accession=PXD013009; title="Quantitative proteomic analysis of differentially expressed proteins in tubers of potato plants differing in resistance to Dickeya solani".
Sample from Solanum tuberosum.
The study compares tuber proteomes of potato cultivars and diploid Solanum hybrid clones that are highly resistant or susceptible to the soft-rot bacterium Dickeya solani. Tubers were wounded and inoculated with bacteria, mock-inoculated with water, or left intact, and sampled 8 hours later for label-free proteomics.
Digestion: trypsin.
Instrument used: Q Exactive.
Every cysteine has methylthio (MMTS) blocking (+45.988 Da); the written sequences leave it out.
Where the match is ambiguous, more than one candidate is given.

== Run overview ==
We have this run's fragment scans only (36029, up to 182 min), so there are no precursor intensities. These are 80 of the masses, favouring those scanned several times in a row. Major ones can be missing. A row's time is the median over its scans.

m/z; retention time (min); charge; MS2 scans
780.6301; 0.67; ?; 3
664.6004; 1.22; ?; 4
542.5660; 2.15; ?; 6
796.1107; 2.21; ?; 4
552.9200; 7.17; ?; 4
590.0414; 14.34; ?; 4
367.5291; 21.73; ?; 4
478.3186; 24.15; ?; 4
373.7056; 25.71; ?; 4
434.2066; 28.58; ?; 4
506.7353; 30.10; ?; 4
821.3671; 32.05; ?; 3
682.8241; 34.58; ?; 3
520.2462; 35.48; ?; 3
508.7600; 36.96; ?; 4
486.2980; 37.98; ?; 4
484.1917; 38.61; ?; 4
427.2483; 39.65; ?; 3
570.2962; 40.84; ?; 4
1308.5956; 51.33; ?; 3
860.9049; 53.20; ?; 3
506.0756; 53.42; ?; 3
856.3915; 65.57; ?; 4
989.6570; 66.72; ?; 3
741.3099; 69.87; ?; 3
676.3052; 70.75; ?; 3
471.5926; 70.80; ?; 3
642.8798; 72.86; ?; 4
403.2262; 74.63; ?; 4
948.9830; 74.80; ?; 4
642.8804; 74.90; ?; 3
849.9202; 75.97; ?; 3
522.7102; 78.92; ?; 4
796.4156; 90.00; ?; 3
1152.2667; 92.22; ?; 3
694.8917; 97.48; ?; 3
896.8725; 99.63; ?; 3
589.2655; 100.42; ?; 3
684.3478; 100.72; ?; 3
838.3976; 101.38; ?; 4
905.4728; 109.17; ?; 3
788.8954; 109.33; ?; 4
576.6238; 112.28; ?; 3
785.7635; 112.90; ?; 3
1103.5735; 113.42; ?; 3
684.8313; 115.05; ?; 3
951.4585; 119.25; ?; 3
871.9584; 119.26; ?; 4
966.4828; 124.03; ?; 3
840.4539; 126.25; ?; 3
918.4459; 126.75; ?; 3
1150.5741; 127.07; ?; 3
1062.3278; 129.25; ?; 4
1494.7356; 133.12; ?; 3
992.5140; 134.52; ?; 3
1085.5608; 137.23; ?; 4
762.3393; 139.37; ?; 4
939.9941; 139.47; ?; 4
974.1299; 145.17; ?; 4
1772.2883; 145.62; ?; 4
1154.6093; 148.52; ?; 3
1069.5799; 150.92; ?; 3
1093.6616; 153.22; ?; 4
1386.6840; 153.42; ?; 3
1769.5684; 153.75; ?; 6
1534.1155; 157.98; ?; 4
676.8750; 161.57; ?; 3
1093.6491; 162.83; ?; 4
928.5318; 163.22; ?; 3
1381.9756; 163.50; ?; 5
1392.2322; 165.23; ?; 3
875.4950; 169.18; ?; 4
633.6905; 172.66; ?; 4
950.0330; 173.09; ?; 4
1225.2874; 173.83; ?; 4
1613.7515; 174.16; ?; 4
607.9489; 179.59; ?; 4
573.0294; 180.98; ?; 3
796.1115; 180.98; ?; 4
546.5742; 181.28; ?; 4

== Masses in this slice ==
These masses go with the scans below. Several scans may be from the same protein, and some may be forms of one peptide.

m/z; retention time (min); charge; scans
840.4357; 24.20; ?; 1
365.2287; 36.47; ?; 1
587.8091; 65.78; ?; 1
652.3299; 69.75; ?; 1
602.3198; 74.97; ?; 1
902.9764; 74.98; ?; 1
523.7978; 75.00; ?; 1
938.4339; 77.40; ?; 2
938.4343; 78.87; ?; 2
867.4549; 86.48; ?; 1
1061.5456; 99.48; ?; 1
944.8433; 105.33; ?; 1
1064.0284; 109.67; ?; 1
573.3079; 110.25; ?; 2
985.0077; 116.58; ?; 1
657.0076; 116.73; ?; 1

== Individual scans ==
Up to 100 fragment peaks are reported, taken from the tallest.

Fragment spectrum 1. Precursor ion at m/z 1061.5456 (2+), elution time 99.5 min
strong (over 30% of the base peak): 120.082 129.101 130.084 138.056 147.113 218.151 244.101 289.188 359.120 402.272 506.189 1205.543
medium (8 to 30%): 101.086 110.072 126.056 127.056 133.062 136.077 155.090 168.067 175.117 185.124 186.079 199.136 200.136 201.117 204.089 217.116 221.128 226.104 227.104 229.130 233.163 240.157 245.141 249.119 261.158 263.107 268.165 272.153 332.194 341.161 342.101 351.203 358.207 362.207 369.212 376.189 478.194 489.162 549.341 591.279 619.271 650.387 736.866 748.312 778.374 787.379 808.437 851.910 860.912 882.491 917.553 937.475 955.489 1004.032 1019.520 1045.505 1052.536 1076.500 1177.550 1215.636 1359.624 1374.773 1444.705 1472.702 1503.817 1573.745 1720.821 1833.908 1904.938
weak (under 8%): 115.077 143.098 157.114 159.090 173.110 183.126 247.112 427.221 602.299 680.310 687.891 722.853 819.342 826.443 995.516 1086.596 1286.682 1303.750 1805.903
Best match: DQDFIEATREPGITFLAAK
Estimated confidence: very strong
Source protein: Aspartic proteinase (KY290_032794, A0ABQ7UD25)
Peak annotations:
* 147.113 = y1
* 218.151 = y2
* 289.188 = y3
* 402.272 = y4
* 549.341 = y5
* 650.387 = y6
* 917.553 = y9
* 1303.750 = y12
* 1374.773 = y13
* 687.891 = y13²⁺
* 1503.817 = y14
* 882.491 = y16²⁺
* 1004.032 = y18²⁺
* 359.120 = b3
* 506.189 = b4
* 619.271 = b5
* 748.312 = b6
* 1076.500 = b9
* 1205.543 = b10
* 1359.624 = b12
* 680.310 = b12²⁺
* 1472.702 = b13
* 1573.745 = b14
* 787.379 = b14²⁺
* 1720.821 = b15
* 860.912 = b15²⁺
* 1833.908 = b16
* 1904.938 = b17
* 130.084 = y1-NH3
* 995.516 = y18-NH3²⁺
* 489.162 = b4-NH3
* 778.374 = b14-H2O²⁺
* 851.910 = b15-H2O²⁺
* 478.194 = a4
* 591.279 = a5
* 1177.550 = a10
* 1444.705 = a13
* 1805.903 = a16
* 1052.536 = p-H2O²⁺
* 227.104 = internal EP
* 233.163 = internal FI-CO
* 261.158 = internal FI
* 268.165 = internal PGI
* 332.194 = internal FLA
* 362.207 = internal ITF
* 369.212 = internal PGIT
* 376.189 = internal DFI
* 120.082 = F immonium

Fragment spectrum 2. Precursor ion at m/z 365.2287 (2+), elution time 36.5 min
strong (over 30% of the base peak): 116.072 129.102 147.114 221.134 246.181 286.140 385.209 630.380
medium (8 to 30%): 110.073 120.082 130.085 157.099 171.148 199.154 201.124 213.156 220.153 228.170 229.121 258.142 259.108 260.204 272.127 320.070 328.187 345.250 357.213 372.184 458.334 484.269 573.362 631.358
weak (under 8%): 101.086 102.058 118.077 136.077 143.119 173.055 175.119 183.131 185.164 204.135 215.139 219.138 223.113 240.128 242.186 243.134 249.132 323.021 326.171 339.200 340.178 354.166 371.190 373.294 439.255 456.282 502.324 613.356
Best match: VGDLVVK
Estimated confidence: very strong
Source protein: Aspartic proteinase (KY290_032794, A0ABQ7UD25)
Peak annotations:
* 147.114 = y1
* 246.181 = y2
* 345.250 = y3
* 458.334 = y4
* 573.362 = y5
* 630.380 = y6
* 157.099 = b2
* 272.127 = b3
* 385.209 = b4
* 484.269 = b5
* 130.085 = y1-NH3
* 228.170 = y2-H2O
* 613.356 = y6-NH3
* 129.102 = a2
* 357.213 = a4
* 456.282 = a5
* 173.055 = internal GD
* 286.140 = internal GDL
* 328.187 = internal DLV

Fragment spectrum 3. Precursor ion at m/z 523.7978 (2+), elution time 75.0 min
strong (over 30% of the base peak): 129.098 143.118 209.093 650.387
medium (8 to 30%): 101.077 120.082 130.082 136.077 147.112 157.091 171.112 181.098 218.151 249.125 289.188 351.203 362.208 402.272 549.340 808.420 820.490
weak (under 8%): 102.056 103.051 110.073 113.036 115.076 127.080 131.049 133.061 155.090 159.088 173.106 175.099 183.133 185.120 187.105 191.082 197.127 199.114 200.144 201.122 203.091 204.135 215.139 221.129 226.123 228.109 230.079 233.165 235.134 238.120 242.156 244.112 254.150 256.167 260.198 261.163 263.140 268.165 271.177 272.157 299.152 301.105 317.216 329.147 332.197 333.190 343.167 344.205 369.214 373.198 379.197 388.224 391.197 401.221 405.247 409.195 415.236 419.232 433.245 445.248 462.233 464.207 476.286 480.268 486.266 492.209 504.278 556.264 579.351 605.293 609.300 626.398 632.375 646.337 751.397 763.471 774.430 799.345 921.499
Compared with scan 1, this peptide measures about 1075.50 Da lighter. The peaks in common include scan 1's y1, y2, y3, y4, y5 and y6.
Best match: EPGITFLAAK
Estimated confidence: very strong
Source protein: Aspartic proteinase (KY290_032794, A0ABQ7UD25)
Peak annotations:
* 147.112 = y1
* 218.151 = y2
* 289.188 = y3
* 402.272 = y4
* 549.340 = y5
* 650.387 = y6
* 763.471 = y7
* 820.490 = y8
* 201.122 = y2-NH3
* 271.177 = y3-H2O
* 632.375 = y6-H2O
* 209.093 = b2-H2O
* 379.197 = b4-H2O
* 102.056 = a1
* 256.167 = internal LAA
* 268.165 = internal PGI
* 332.197 = internal FLA
* 362.208 = internal ITF
* 369.214 = internal PGIT
* 419.232 = internal GITF
* 433.245 = internal TFLA
* 120.082 = F immonium

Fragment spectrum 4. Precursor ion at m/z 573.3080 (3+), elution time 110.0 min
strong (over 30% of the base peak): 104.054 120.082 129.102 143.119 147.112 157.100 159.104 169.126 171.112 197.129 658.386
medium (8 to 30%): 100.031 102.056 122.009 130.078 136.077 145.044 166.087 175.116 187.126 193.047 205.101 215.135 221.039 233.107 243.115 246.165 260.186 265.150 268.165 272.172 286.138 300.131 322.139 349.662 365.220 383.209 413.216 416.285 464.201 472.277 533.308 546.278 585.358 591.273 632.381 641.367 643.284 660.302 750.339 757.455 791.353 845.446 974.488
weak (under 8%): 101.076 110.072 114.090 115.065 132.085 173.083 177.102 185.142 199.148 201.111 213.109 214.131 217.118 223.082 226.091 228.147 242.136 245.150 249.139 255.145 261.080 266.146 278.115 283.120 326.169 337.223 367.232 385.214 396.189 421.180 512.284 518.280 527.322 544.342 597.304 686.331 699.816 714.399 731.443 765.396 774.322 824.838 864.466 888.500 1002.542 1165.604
Best match: AVPVWYNMVNQGLVK
Estimated confidence: very strong
Source protein: Aspartic proteinase (KY290_032794, A0ABQ7UD25)
Peak annotations:
* 147.112 = y1
* 416.285 = y4
* 544.342 = y5
* 658.386 = y6
* 757.455 = y7
* 888.500 = y8
* 1002.542 = y9
* 1165.604 = y10
* 171.112 = b2
* 268.165 = b3
* 367.232 = b4
* 129.102 = y1-H2O
* 527.322 = y5-NH3
* 143.119 = a2
* 300.131 = internal NQG
* 383.209 = internal PVW
* 413.216 = internal NQGL
* 791.353 = internal PVWYNM
* 104.054 = M immonium
* 136.077 = Y immonium

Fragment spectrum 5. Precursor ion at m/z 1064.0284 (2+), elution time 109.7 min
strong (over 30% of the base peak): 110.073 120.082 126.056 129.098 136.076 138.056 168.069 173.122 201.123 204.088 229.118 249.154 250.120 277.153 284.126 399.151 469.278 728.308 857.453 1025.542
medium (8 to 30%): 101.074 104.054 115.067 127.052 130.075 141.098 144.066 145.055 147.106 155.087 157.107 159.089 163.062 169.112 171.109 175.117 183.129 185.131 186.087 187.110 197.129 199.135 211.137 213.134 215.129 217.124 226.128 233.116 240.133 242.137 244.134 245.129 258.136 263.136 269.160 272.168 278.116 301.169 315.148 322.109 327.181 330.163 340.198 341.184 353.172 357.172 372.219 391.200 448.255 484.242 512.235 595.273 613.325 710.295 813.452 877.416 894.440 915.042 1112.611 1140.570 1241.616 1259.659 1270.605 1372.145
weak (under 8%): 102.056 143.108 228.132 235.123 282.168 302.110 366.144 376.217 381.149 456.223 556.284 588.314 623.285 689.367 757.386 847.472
Best match: NYLDAQYFGEISIGSPPQK
Estimated confidence: very weak
Source protein: Aspartic proteinase (KY290_032794, A0ABQ7UD25), if the peptide is right
Peak annotations:
* 372.219 = y3
* 469.278 = y4
* 613.325 = y6
* 813.452 = y8
* 1112.611 = y11
* 1259.659 = y12
* 278.116 = b2
* 391.200 = b3
* 250.120 = a2
* 102.056 = E immonium
* 120.082 = F immonium
* 136.076 = Y immonium

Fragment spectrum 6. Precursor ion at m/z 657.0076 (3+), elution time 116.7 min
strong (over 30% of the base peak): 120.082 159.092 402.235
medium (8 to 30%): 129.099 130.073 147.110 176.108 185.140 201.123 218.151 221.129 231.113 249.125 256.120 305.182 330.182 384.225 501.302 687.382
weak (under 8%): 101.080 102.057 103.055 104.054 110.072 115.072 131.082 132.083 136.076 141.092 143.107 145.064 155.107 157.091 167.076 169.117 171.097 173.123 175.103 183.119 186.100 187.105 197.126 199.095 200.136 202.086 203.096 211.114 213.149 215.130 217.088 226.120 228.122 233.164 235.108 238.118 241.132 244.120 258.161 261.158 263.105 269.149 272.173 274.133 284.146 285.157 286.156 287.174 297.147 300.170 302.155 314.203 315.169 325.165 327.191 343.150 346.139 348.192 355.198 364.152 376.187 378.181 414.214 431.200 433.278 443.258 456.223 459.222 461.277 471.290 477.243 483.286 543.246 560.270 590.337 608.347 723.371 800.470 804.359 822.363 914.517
Best match: FTVIFDTGSSNLWVPSAK
Estimated confidence: very strong
Source protein: Aspartic proteinase (KY290_032794, A0ABQ7UD25)
Peak annotations:
* 147.110 = y1
* 218.151 = y2
* 305.182 = y3
* 402.235 = y4
* 501.302 = y5
* 687.382 = y6
* 800.470 = y7
* 914.517 = y8
* 249.125 = b2
* 348.192 = b3
* 461.277 = b4
* 608.347 = b5
* 723.371 = b6
* 201.123 = y2-NH3
* 287.174 = y3-H2O
* 384.225 = y4-H2O
* 483.286 = y5-H2O
* 231.113 = b2-H2O
* 330.182 = b3-H2O
* 590.337 = b5-H2O
* 221.129 = a2
* 433.278 = a4
* 233.164 = internal IF-CO
* 235.108 = internal FD-CO
* 258.161 = internal WV-CO
* 261.158 = internal IF
* 263.105 = internal FD
* 286.156 = internal WV
* 300.170 = internal LW
* 315.169 = internal SNL
* 346.139 = internal GSSN
* 355.198 = internal VPSA
* 364.152 = internal FDT
* 376.187 = internal IFD
* 414.214 = internal NLW
* 120.082 = F immonium
* 159.092 = W immonium

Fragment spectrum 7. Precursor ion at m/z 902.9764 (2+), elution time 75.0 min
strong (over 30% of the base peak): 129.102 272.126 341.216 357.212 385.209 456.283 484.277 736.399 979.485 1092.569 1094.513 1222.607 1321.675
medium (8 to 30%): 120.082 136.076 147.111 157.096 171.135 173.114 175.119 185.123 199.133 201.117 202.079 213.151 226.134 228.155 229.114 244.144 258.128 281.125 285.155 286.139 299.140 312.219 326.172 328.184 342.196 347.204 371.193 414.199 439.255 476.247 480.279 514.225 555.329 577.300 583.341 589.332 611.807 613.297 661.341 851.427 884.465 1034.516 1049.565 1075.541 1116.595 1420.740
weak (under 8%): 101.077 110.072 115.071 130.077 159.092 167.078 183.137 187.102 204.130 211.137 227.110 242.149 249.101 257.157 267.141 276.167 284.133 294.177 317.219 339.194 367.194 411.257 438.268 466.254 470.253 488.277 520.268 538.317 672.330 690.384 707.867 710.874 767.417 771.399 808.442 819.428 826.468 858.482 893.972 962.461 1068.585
Relative to scan 2, this peptide measures about 1075.50 Da heavier. Shared peaks include that scan's b2, b3, b4 and b5. Shifted by that mass: scan 2's y1 to 1222.607 (y10 here), y2 to 1321.675 (y11 here), y3 to 1420.740 (y12 here).
Best match: VGDLVVKDQDFIEATR
Estimated confidence: very strong
Source protein: Aspartic proteinase (KY290_032794, A0ABQ7UD25)
Peak annotations:
* 175.119 = y1
* 276.167 = y2
* 347.204 = y3
* 476.247 = y4
* 589.332 = y5
* 736.399 = y6
* 851.427 = y7
* 979.485 = y8
* 1094.513 = y9
* 1222.607 = y10
* 611.807 = y10²⁺
* 1321.675 = y11
* 661.341 = y11²⁺
* 1420.740 = y12
* 710.874 = y12²⁺
* 767.417 = y13²⁺
* 157.096 = b2
* 272.126 = b3
* 385.209 = b4
* 484.277 = b5
* 583.341 = b6
* 826.468 = b8
* 962.461 = y8-NH3
* 367.194 = b4-H2O
* 129.102 = a2
* 357.212 = a4
* 456.283 = a5
* 893.972 = p-H2O²⁺
* 286.139 = internal GDL
* 328.184 = internal DLV
* 120.082 = F immonium

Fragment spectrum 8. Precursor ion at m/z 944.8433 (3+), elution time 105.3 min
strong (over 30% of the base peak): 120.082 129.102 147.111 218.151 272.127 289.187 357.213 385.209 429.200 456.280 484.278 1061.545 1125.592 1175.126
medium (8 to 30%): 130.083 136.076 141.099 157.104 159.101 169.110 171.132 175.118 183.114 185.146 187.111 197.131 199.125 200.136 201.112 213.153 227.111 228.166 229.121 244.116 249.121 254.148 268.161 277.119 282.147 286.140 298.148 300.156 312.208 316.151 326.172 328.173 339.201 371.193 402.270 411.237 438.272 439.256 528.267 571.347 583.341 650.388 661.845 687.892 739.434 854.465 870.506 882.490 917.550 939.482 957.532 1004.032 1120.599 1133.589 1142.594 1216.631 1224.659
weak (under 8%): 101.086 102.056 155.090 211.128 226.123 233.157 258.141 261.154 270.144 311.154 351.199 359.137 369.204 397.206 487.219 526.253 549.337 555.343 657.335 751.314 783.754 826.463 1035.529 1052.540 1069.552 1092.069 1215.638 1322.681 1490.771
Compared with scan 1, the neutral mass is about 710.43 Da heavier. Shared peaks include scan 1's y3, y4, y5, y6, y9, y13²⁺, y16²⁺ and y18²⁺. Moved by the same mass, divided by the ion's charge: scan 1's b3 to 1069.552 (b10 here), b4 to 1216.631 (b11 here), b12²⁺ to 1035.529 (b19²⁺ here), b14²⁺ to 1142.594 (b21²⁺ here).
Best match: VGDLVVKDQDFIEATREPGITFLAAK
Estimated confidence: very strong
Source protein: Aspartic proteinase (KY290_032794, A0ABQ7UD25)
Peak annotations:
* 147.111 = y1
* 218.151 = y2
* 289.187 = y3
* 402.270 = y4
* 549.337 = y5
* 650.388 = y6
* 917.550 = y9
* 687.892 = y13²⁺
* 882.490 = y16²⁺
* 1004.032 = y18²⁺
* 1061.545 = y19²⁺
* 1125.592 = y20²⁺
* 1175.126 = y21²⁺
* 1224.659 = y22²⁺
* 854.465 = y23³⁺
* 272.127 = b3
* 385.209 = b4
* 484.278 = b5
* 583.341 = b6
* 826.463 = b8
* 1069.552 = b10
* 1216.631 = b11
* 1035.529 = b19²⁺
* 1092.069 = b20²⁺
* 1142.594 = b21²⁺
* 1133.589 = b21-H2O²⁺
* 129.102 = a2
* 357.213 = a4
* 456.280 = a5
* 286.140 = internal GDL
* 397.206 = internal EPGI
* 487.219 = internal KDQD
* 102.056 = E immonium
* 120.082 = F immonium

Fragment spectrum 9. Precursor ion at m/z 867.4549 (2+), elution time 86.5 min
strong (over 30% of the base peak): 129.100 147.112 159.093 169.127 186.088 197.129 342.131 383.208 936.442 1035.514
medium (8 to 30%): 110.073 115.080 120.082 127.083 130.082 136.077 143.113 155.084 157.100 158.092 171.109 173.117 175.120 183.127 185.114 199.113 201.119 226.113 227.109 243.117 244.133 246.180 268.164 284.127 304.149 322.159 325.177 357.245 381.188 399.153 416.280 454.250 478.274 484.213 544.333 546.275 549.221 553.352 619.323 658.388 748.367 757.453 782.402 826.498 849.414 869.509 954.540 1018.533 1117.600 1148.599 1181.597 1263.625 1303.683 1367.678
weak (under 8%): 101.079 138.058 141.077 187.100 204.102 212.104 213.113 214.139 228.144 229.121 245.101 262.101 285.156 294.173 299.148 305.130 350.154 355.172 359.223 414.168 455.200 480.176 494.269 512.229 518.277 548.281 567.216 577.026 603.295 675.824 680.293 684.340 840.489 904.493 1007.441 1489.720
Relative to scan 4, the neutral mass is about 15.99 Da heavier. Recurring here: that scan's b3, y1, y4, y6 and y7. Moved by the same mass: that scan's y8 to 904.493, y9 to 1018.533, y10 to 1181.597.
Best match: AVPVWYNM[Oxidation]VNQGLVK
Estimated confidence: very strong
Source protein: Aspartic proteinase (KY290_032794, A0ABQ7UD25)
Peak annotations:
* 147.112 = y1
* 246.180 = y2
* 416.280 = y4
* 658.388 = y6
* 757.453 = y7
* 904.493 = y8
* 1018.533 = y9
* 1181.597 = y10
* 1367.678 = y11
* 684.340 = y11²⁺
* 782.402 = y13²⁺
* 268.164 = b3
* 129.100 = y1-H2O
* 840.489 = y8-CH4SO
* 954.540 = y9-CH4SO
* 1117.600 = y10-CH4SO
* 1303.683 = y11-CH4SO
* 675.824 = y11-NH3²⁺
* 136.077 = Y immonium
* 159.093 = W immonium
Likely interfering peptide: NAGPEDLVSTEAMLER [z=2] - y1 175.120, b2 186.088, y4 548.281, y5 619.323, y6 748.367, y7 849.414, y8 936.442, y9 1035.514, y10 1148.599, y11 1263.625, y13 1489.720

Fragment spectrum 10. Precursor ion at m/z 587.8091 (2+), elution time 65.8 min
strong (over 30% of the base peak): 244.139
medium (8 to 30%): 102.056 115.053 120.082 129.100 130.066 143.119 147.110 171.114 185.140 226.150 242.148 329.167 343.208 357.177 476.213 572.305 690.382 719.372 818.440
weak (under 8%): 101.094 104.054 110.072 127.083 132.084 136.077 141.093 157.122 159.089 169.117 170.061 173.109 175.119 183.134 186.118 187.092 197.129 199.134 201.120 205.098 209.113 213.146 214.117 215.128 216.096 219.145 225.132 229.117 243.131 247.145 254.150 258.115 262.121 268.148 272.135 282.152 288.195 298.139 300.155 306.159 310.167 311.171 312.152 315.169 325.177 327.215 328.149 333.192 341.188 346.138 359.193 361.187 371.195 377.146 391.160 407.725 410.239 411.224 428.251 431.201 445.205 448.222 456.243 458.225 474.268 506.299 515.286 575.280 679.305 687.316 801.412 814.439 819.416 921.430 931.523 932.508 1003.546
Best match: GGELVFGGVDPK
Estimated confidence: weak
Not ruled out: GGEIVFGGVDPK, very weak
Source protein: Aspartic proteinase (KY290_032794, A0ABQ7UD25)
Peak annotations for the first candidate:
* 359.193 = y3
* 515.286 = y5
* 572.305 = y6
* 719.372 = y7
* 818.440 = y8
* 931.523 = y9
* 357.177 = b4
* 456.243 = b5
* 801.412 = y8-NH3
* 216.096 = a3
* 428.251 = a5
* 102.056 = E immonium
* 120.082 = F immonium

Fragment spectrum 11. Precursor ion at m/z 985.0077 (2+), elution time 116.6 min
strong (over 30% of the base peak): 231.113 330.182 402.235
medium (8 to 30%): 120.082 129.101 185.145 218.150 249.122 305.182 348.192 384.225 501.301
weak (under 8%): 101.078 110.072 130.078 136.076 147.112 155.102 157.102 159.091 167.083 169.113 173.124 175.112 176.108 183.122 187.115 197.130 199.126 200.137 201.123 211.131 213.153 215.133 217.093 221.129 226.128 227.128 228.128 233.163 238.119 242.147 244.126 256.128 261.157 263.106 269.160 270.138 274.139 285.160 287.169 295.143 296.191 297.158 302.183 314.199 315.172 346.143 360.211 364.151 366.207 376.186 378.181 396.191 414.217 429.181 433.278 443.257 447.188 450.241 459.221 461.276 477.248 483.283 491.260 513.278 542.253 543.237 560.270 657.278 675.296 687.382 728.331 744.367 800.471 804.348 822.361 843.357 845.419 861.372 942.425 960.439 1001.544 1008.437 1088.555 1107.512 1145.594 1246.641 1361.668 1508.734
Same neutral mass as scan 6, at another charge and at about the same time. The peaks in common include scan 6's b4, y1, y2, y3, y4, y5, y6 and y7.
Best match: FTVIFDTGSSNLWVPSAK
Estimated confidence: very strong
Source protein: Aspartic proteinase (KY290_032794, A0ABQ7UD25)
Peak annotations:
* 147.112 = y1
* 218.150 = y2
* 305.182 = y3
* 402.235 = y4
* 501.301 = y5
* 687.382 = y6
* 800.471 = y7
* 1001.544 = y9
* 1145.594 = y11
* 1246.641 = y12
* 1361.668 = y13
* 1508.734 = y14
* 249.122 = b2
* 348.192 = b3
* 461.276 = b4
* 129.101 = y1-H2O
* 200.137 = y2-H2O
* 201.123 = y2-NH3
* 287.169 = y3-H2O
* 384.225 = y4-H2O
* 231.113 = b2-H2O
* 330.182 = b3-H2O
* 221.129 = a2
* 433.278 = a4
* 197.130 = internal VP
* 233.163 = internal IF-CO
* 238.119 = internal PSA-H2O
* 256.128 = internal PSA
* 261.157 = internal IF
* 364.151 = internal FDT
* 376.186 = internal IFD
* 414.217 = internal NLW
* 513.278 = internal NLWV
* 120.082 = F immonium
* 159.091 = W immonium

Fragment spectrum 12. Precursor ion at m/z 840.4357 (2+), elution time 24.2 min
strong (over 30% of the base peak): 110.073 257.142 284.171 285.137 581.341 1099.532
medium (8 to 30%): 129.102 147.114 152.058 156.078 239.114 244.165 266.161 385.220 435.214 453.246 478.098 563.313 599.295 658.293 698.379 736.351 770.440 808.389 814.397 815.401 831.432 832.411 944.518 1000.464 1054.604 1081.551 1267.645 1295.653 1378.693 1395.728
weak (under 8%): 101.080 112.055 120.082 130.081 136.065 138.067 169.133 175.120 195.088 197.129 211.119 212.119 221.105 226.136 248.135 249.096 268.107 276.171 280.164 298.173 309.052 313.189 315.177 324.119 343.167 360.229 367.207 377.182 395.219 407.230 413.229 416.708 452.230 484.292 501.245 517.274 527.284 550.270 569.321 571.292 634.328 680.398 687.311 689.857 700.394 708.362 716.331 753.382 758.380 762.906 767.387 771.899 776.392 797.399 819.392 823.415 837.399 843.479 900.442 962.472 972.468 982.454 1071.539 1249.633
Best match: HFKGEHTYVPVTHK
Estimated confidence: very strong
Source protein: Aspartic proteinase (KY290_032794, A0ABQ7UD25)
Peak annotations:
* 147.114 = y1
* 284.171 = y2
* 385.220 = y3
* 484.292 = y4
* 581.341 = y5
* 680.398 = y6
* 843.479 = y7
* 944.518 = y8
* 1267.645 = y11
* 634.328 = y11²⁺
* 1395.728 = y12
* 698.379 = y12²⁺
* 771.899 = y13²⁺
* 285.137 = b2
* 413.229 = b3
* 599.295 = b5
* 736.351 = b6
* 837.399 = b7
* 1000.464 = b8
* 1099.532 = b9
* 550.270 = b9²⁺
* 1295.653 = b11
* 767.387 = b13²⁺
* 129.102 = y1-H2O
* 266.161 = y2-H2O
* 367.207 = y3-H2O
* 1249.633 = y11-H2O
* 762.906 = y13-H2O²⁺
* 395.219 = b3-H2O
* 819.392 = b7-H2O
* 982.454 = b8-H2O
* 1378.693 = b12-H2O
* 689.857 = b12-H2O²⁺
* 758.380 = b13-H2O²⁺
* 257.142 = a2
* 708.362 = a6
* 972.468 = a8
* 1071.539 = a9
* 831.432 = p-H2O²⁺
* 169.133 = internal VP-CO
* 197.129 = internal VP
* 211.119 = internal HT-CO
* 221.105 = internal HT-H2O
* 239.114 = internal HT
* 276.171 = internal FK
* 501.245 = internal HTYV
* 110.073 = H immonium
* 120.082 = F immonium

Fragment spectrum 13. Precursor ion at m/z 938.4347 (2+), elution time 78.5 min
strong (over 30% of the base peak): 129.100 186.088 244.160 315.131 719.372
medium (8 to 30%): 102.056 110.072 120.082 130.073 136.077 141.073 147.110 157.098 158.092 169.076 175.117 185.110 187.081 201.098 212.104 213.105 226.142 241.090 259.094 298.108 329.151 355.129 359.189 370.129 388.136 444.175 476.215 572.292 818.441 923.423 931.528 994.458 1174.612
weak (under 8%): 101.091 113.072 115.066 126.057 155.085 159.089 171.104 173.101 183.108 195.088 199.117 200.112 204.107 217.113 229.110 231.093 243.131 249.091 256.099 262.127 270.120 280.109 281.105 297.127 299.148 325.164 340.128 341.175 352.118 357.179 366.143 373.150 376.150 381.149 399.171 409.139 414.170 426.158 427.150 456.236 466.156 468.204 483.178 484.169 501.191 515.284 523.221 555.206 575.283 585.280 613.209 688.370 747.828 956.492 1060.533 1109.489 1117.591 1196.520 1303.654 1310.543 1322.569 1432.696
Best match: NAEEEEGGELVFGGVDPK
Estimated confidence: very strong
Source protein: Aspartic proteinase (KY290_032794, A0ABQ7UD25)
Peak annotations:
* 359.189 = y3
* 515.284 = y5
* 719.372 = y7
* 818.441 = y8
* 931.528 = y9
* 1117.591 = y11
* 1174.612 = y12
* 1303.654 = y13
* 1432.696 = y14
* 186.088 = b2
* 315.131 = b3
* 444.175 = b4
* 426.158 = b4-H2O
* 427.150 = b4-NH3
* 555.206 = b5-H2O
* 158.092 = a2
* 357.179 = internal GGEL
* 388.136 = internal EEE
* 102.056 = E immonium
* 120.082 = F immonium

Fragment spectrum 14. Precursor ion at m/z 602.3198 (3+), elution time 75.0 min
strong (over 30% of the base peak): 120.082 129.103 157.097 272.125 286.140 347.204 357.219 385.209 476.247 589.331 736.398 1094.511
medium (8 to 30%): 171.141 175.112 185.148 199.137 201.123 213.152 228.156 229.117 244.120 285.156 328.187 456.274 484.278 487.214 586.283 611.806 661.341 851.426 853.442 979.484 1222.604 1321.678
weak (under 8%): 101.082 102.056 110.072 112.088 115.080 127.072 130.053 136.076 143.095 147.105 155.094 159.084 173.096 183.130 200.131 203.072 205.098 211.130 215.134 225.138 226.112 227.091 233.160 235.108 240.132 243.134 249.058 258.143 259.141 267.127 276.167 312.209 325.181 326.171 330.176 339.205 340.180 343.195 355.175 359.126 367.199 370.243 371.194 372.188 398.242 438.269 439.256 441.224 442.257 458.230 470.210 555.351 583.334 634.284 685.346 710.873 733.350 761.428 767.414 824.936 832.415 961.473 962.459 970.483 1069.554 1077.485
Same neutral mass as scan 7, at another charge and at about the same time. The peaks in common include scan 7's y8, y9, y10, y10²⁺, y11, y11²⁺, y12²⁺ and y13²⁺.
Best match: VGDLVVKDQDFIEATR
Estimated confidence: very strong
Source protein: Aspartic proteinase (KY290_032794, A0ABQ7UD25)
Peak annotations:
* 276.167 = y2
* 347.204 = y3
* 476.247 = y4
* 589.331 = y5
* 736.398 = y6
* 851.426 = y7
* 979.484 = y8
* 1094.511 = y9
* 1222.604 = y10
* 611.806 = y10²⁺
* 1321.678 = y11
* 661.341 = y11²⁺
* 710.873 = y12²⁺
* 767.414 = y13²⁺
* 824.936 = y14²⁺
* 853.442 = y15²⁺
* 157.097 = b2
* 272.125 = b3
* 385.209 = b4
* 484.278 = b5
* 1069.554 = b10
* 259.141 = y2-NH3
* 330.176 = y3-NH3
* 961.473 = y8-H2O
* 962.459 = y8-NH3
* 1077.485 = y9-NH3
* 367.199 = b4-H2O
* 129.103 = a2
* 201.123 = internal DL-CO
* 229.117 = internal DL
* 243.134 = internal IE
* 286.140 = internal GDL
* 328.187 = internal DLV
* 343.195 = internal VKD
* 372.188 = internal KDQ
* 487.214 = internal KDQD
* 102.056 = E immonium
* 112.088 = R-NH3 immonium
* 120.082 = F immonium

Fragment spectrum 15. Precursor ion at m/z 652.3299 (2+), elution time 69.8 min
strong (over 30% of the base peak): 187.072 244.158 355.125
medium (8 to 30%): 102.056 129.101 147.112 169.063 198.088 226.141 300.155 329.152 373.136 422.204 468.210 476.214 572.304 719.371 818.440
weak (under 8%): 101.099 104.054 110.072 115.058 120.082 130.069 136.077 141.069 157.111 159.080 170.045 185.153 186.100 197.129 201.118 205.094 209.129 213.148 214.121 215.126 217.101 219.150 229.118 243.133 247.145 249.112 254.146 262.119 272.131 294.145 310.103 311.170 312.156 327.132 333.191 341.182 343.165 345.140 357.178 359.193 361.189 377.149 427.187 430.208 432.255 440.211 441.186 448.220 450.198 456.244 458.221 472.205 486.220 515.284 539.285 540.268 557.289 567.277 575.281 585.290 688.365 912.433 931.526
Against scan 13, this peptide measures about 572.21 Da lighter. The peaks in common include that scan's y3, y5, y7, y8 and y9.
Best match: EGGELVFGGVDPK
Estimated confidence: very strong
Source protein: Aspartic proteinase (KY290_032794, A0ABQ7UD25)
Peak annotations:
* 147.112 = y1
* 359.193 = y3
* 515.284 = y5
* 572.304 = y6
* 719.371 = y7
* 818.440 = y8
* 931.526 = y9
* 187.072 = b2
* 373.136 = b4
* 486.220 = b5
* 585.290 = b6
* 129.101 = y1-H2O
* 341.182 = y3-H2O
* 169.063 = b2-H2O
* 355.125 = b4-H2O
* 468.210 = b5-H2O
* 567.277 = b6-H2O
* 102.056 = a1
* 345.140 = a4
* 458.221 = a5
* 557.289 = a6
* 262.119 = internal FGG
* 300.155 = internal GEL
* 312.156 = internal VDP
* 357.178 = internal GGEL
* 361.189 = internal VFGG
* 120.082 = F immonium

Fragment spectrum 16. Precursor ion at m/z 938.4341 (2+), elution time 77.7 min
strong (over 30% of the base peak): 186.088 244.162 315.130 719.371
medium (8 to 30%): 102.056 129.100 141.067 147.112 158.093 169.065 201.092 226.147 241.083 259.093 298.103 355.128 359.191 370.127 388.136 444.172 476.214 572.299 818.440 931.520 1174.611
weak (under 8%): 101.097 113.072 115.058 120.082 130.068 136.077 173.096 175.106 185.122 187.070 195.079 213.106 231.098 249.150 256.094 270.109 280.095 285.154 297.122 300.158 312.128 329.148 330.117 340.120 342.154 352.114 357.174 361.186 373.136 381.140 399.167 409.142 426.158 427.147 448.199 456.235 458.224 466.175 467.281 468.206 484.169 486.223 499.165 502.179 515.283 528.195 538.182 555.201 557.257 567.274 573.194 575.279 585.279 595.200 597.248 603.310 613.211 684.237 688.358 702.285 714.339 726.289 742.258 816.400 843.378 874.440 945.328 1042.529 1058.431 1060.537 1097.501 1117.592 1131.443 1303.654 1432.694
The same precursor as scan 13. The peaks in common include scan 13's y5, y7, y8, y9, y11, y12, y13 and y14.
Best match: NAEEEEGGELVFGGVDPK
Estimated confidence: very strong
Source protein: Aspartic proteinase (KY290_032794, A0ABQ7UD25)
Peak annotations:
* 147.112 = y1
* 244.162 = y2
* 359.191 = y3
* 515.283 = y5
* 572.299 = y6
* 719.371 = y7
* 818.440 = y8
* 931.520 = y9
* 1117.592 = y11
* 1174.611 = y12
* 1303.654 = y13
* 1432.694 = y14
* 186.088 = b2
* 315.130 = b3
* 444.172 = b4
* 945.328 = b9
* 1058.431 = b10
* 297.122 = b3-H2O
* 298.103 = b3-NH3
* 426.158 = b4-H2O
* 427.147 = b4-NH3
* 555.201 = b5-H2O
* 684.237 = b6-H2O
* 742.258 = b7-NH3
* 158.093 = a2
* 187.070 = internal EG
* 231.098 = internal EE-CO
* 241.083 = internal EE-H2O
* 259.093 = internal EE
* 300.158 = internal GEL
* 357.174 = internal GGEL
* 361.186 = internal VFGG
* 370.127 = internal EEE-H2O
* 373.136 = internal EEGG
* 388.136 = internal EEE
* 102.056 = E immonium
* 120.082 = F immonium

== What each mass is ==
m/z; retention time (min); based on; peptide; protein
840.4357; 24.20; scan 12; HFKGEHTYVPVTHK; Aspartic proteinase (A0ABQ7UD25)
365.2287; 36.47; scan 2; VGDLVVK; Aspartic proteinase (A0ABQ7UD25)
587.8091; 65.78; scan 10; GGELVFGGVDPK (I or L uncertain); Aspartic proteinase (A0ABQ7UD25)
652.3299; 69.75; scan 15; EGGELVFGGVDPK; Aspartic proteinase (A0ABQ7UD25)
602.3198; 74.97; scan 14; VGDLVVKDQDFIEATR; Aspartic proteinase (A0ABQ7UD25)
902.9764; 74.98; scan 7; VGDLVVKDQDFIEATR; Aspartic proteinase (A0ABQ7UD25)
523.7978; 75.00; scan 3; EPGITFLAAK; Aspartic proteinase (A0ABQ7UD25)
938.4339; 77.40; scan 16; NAEEEEGGELVFGGVDPK; Aspartic proteinase (A0ABQ7UD25)
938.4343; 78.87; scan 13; NAEEEEGGELVFGGVDPK; Aspartic proteinase (A0ABQ7UD25)
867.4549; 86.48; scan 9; AVPVWYNM[Oxidation]VNQGLVK; Aspartic proteinase (A0ABQ7UD25)
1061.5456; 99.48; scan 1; DQDFIEATREPGITFLAAK; Aspartic proteinase (A0ABQ7UD25)
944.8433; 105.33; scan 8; VGDLVVKDQDFIEATREPGITFLAAK; Aspartic proteinase (A0ABQ7UD25)
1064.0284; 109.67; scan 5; NYLDAQYFGEISIGSPPQK (only a guess); Aspartic proteinase (A0ABQ7UD25), if the peptide is right
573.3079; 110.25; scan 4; AVPVWYNMVNQGLVK; Aspartic proteinase (A0ABQ7UD25)
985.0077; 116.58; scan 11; FTVIFDTGSSNLWVPSAK; Aspartic proteinase (A0ABQ7UD25)
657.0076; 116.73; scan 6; FTVIFDTGSSNLWVPSAK; Aspartic proteinase (A0ABQ7UD25)

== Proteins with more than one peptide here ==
- Scans 1, 2, 3, 4, 6, 7, 8, 9, 10, 11, 12, 13, 14, 15 and 16: 11 peptides of Aspartic proteinase (KY290_032794, A0ABQ7UD25). These scans cover residues 98-115, 163-188, 205-219 and 230-261 of its 508 residues. Scan 5 may belong here too.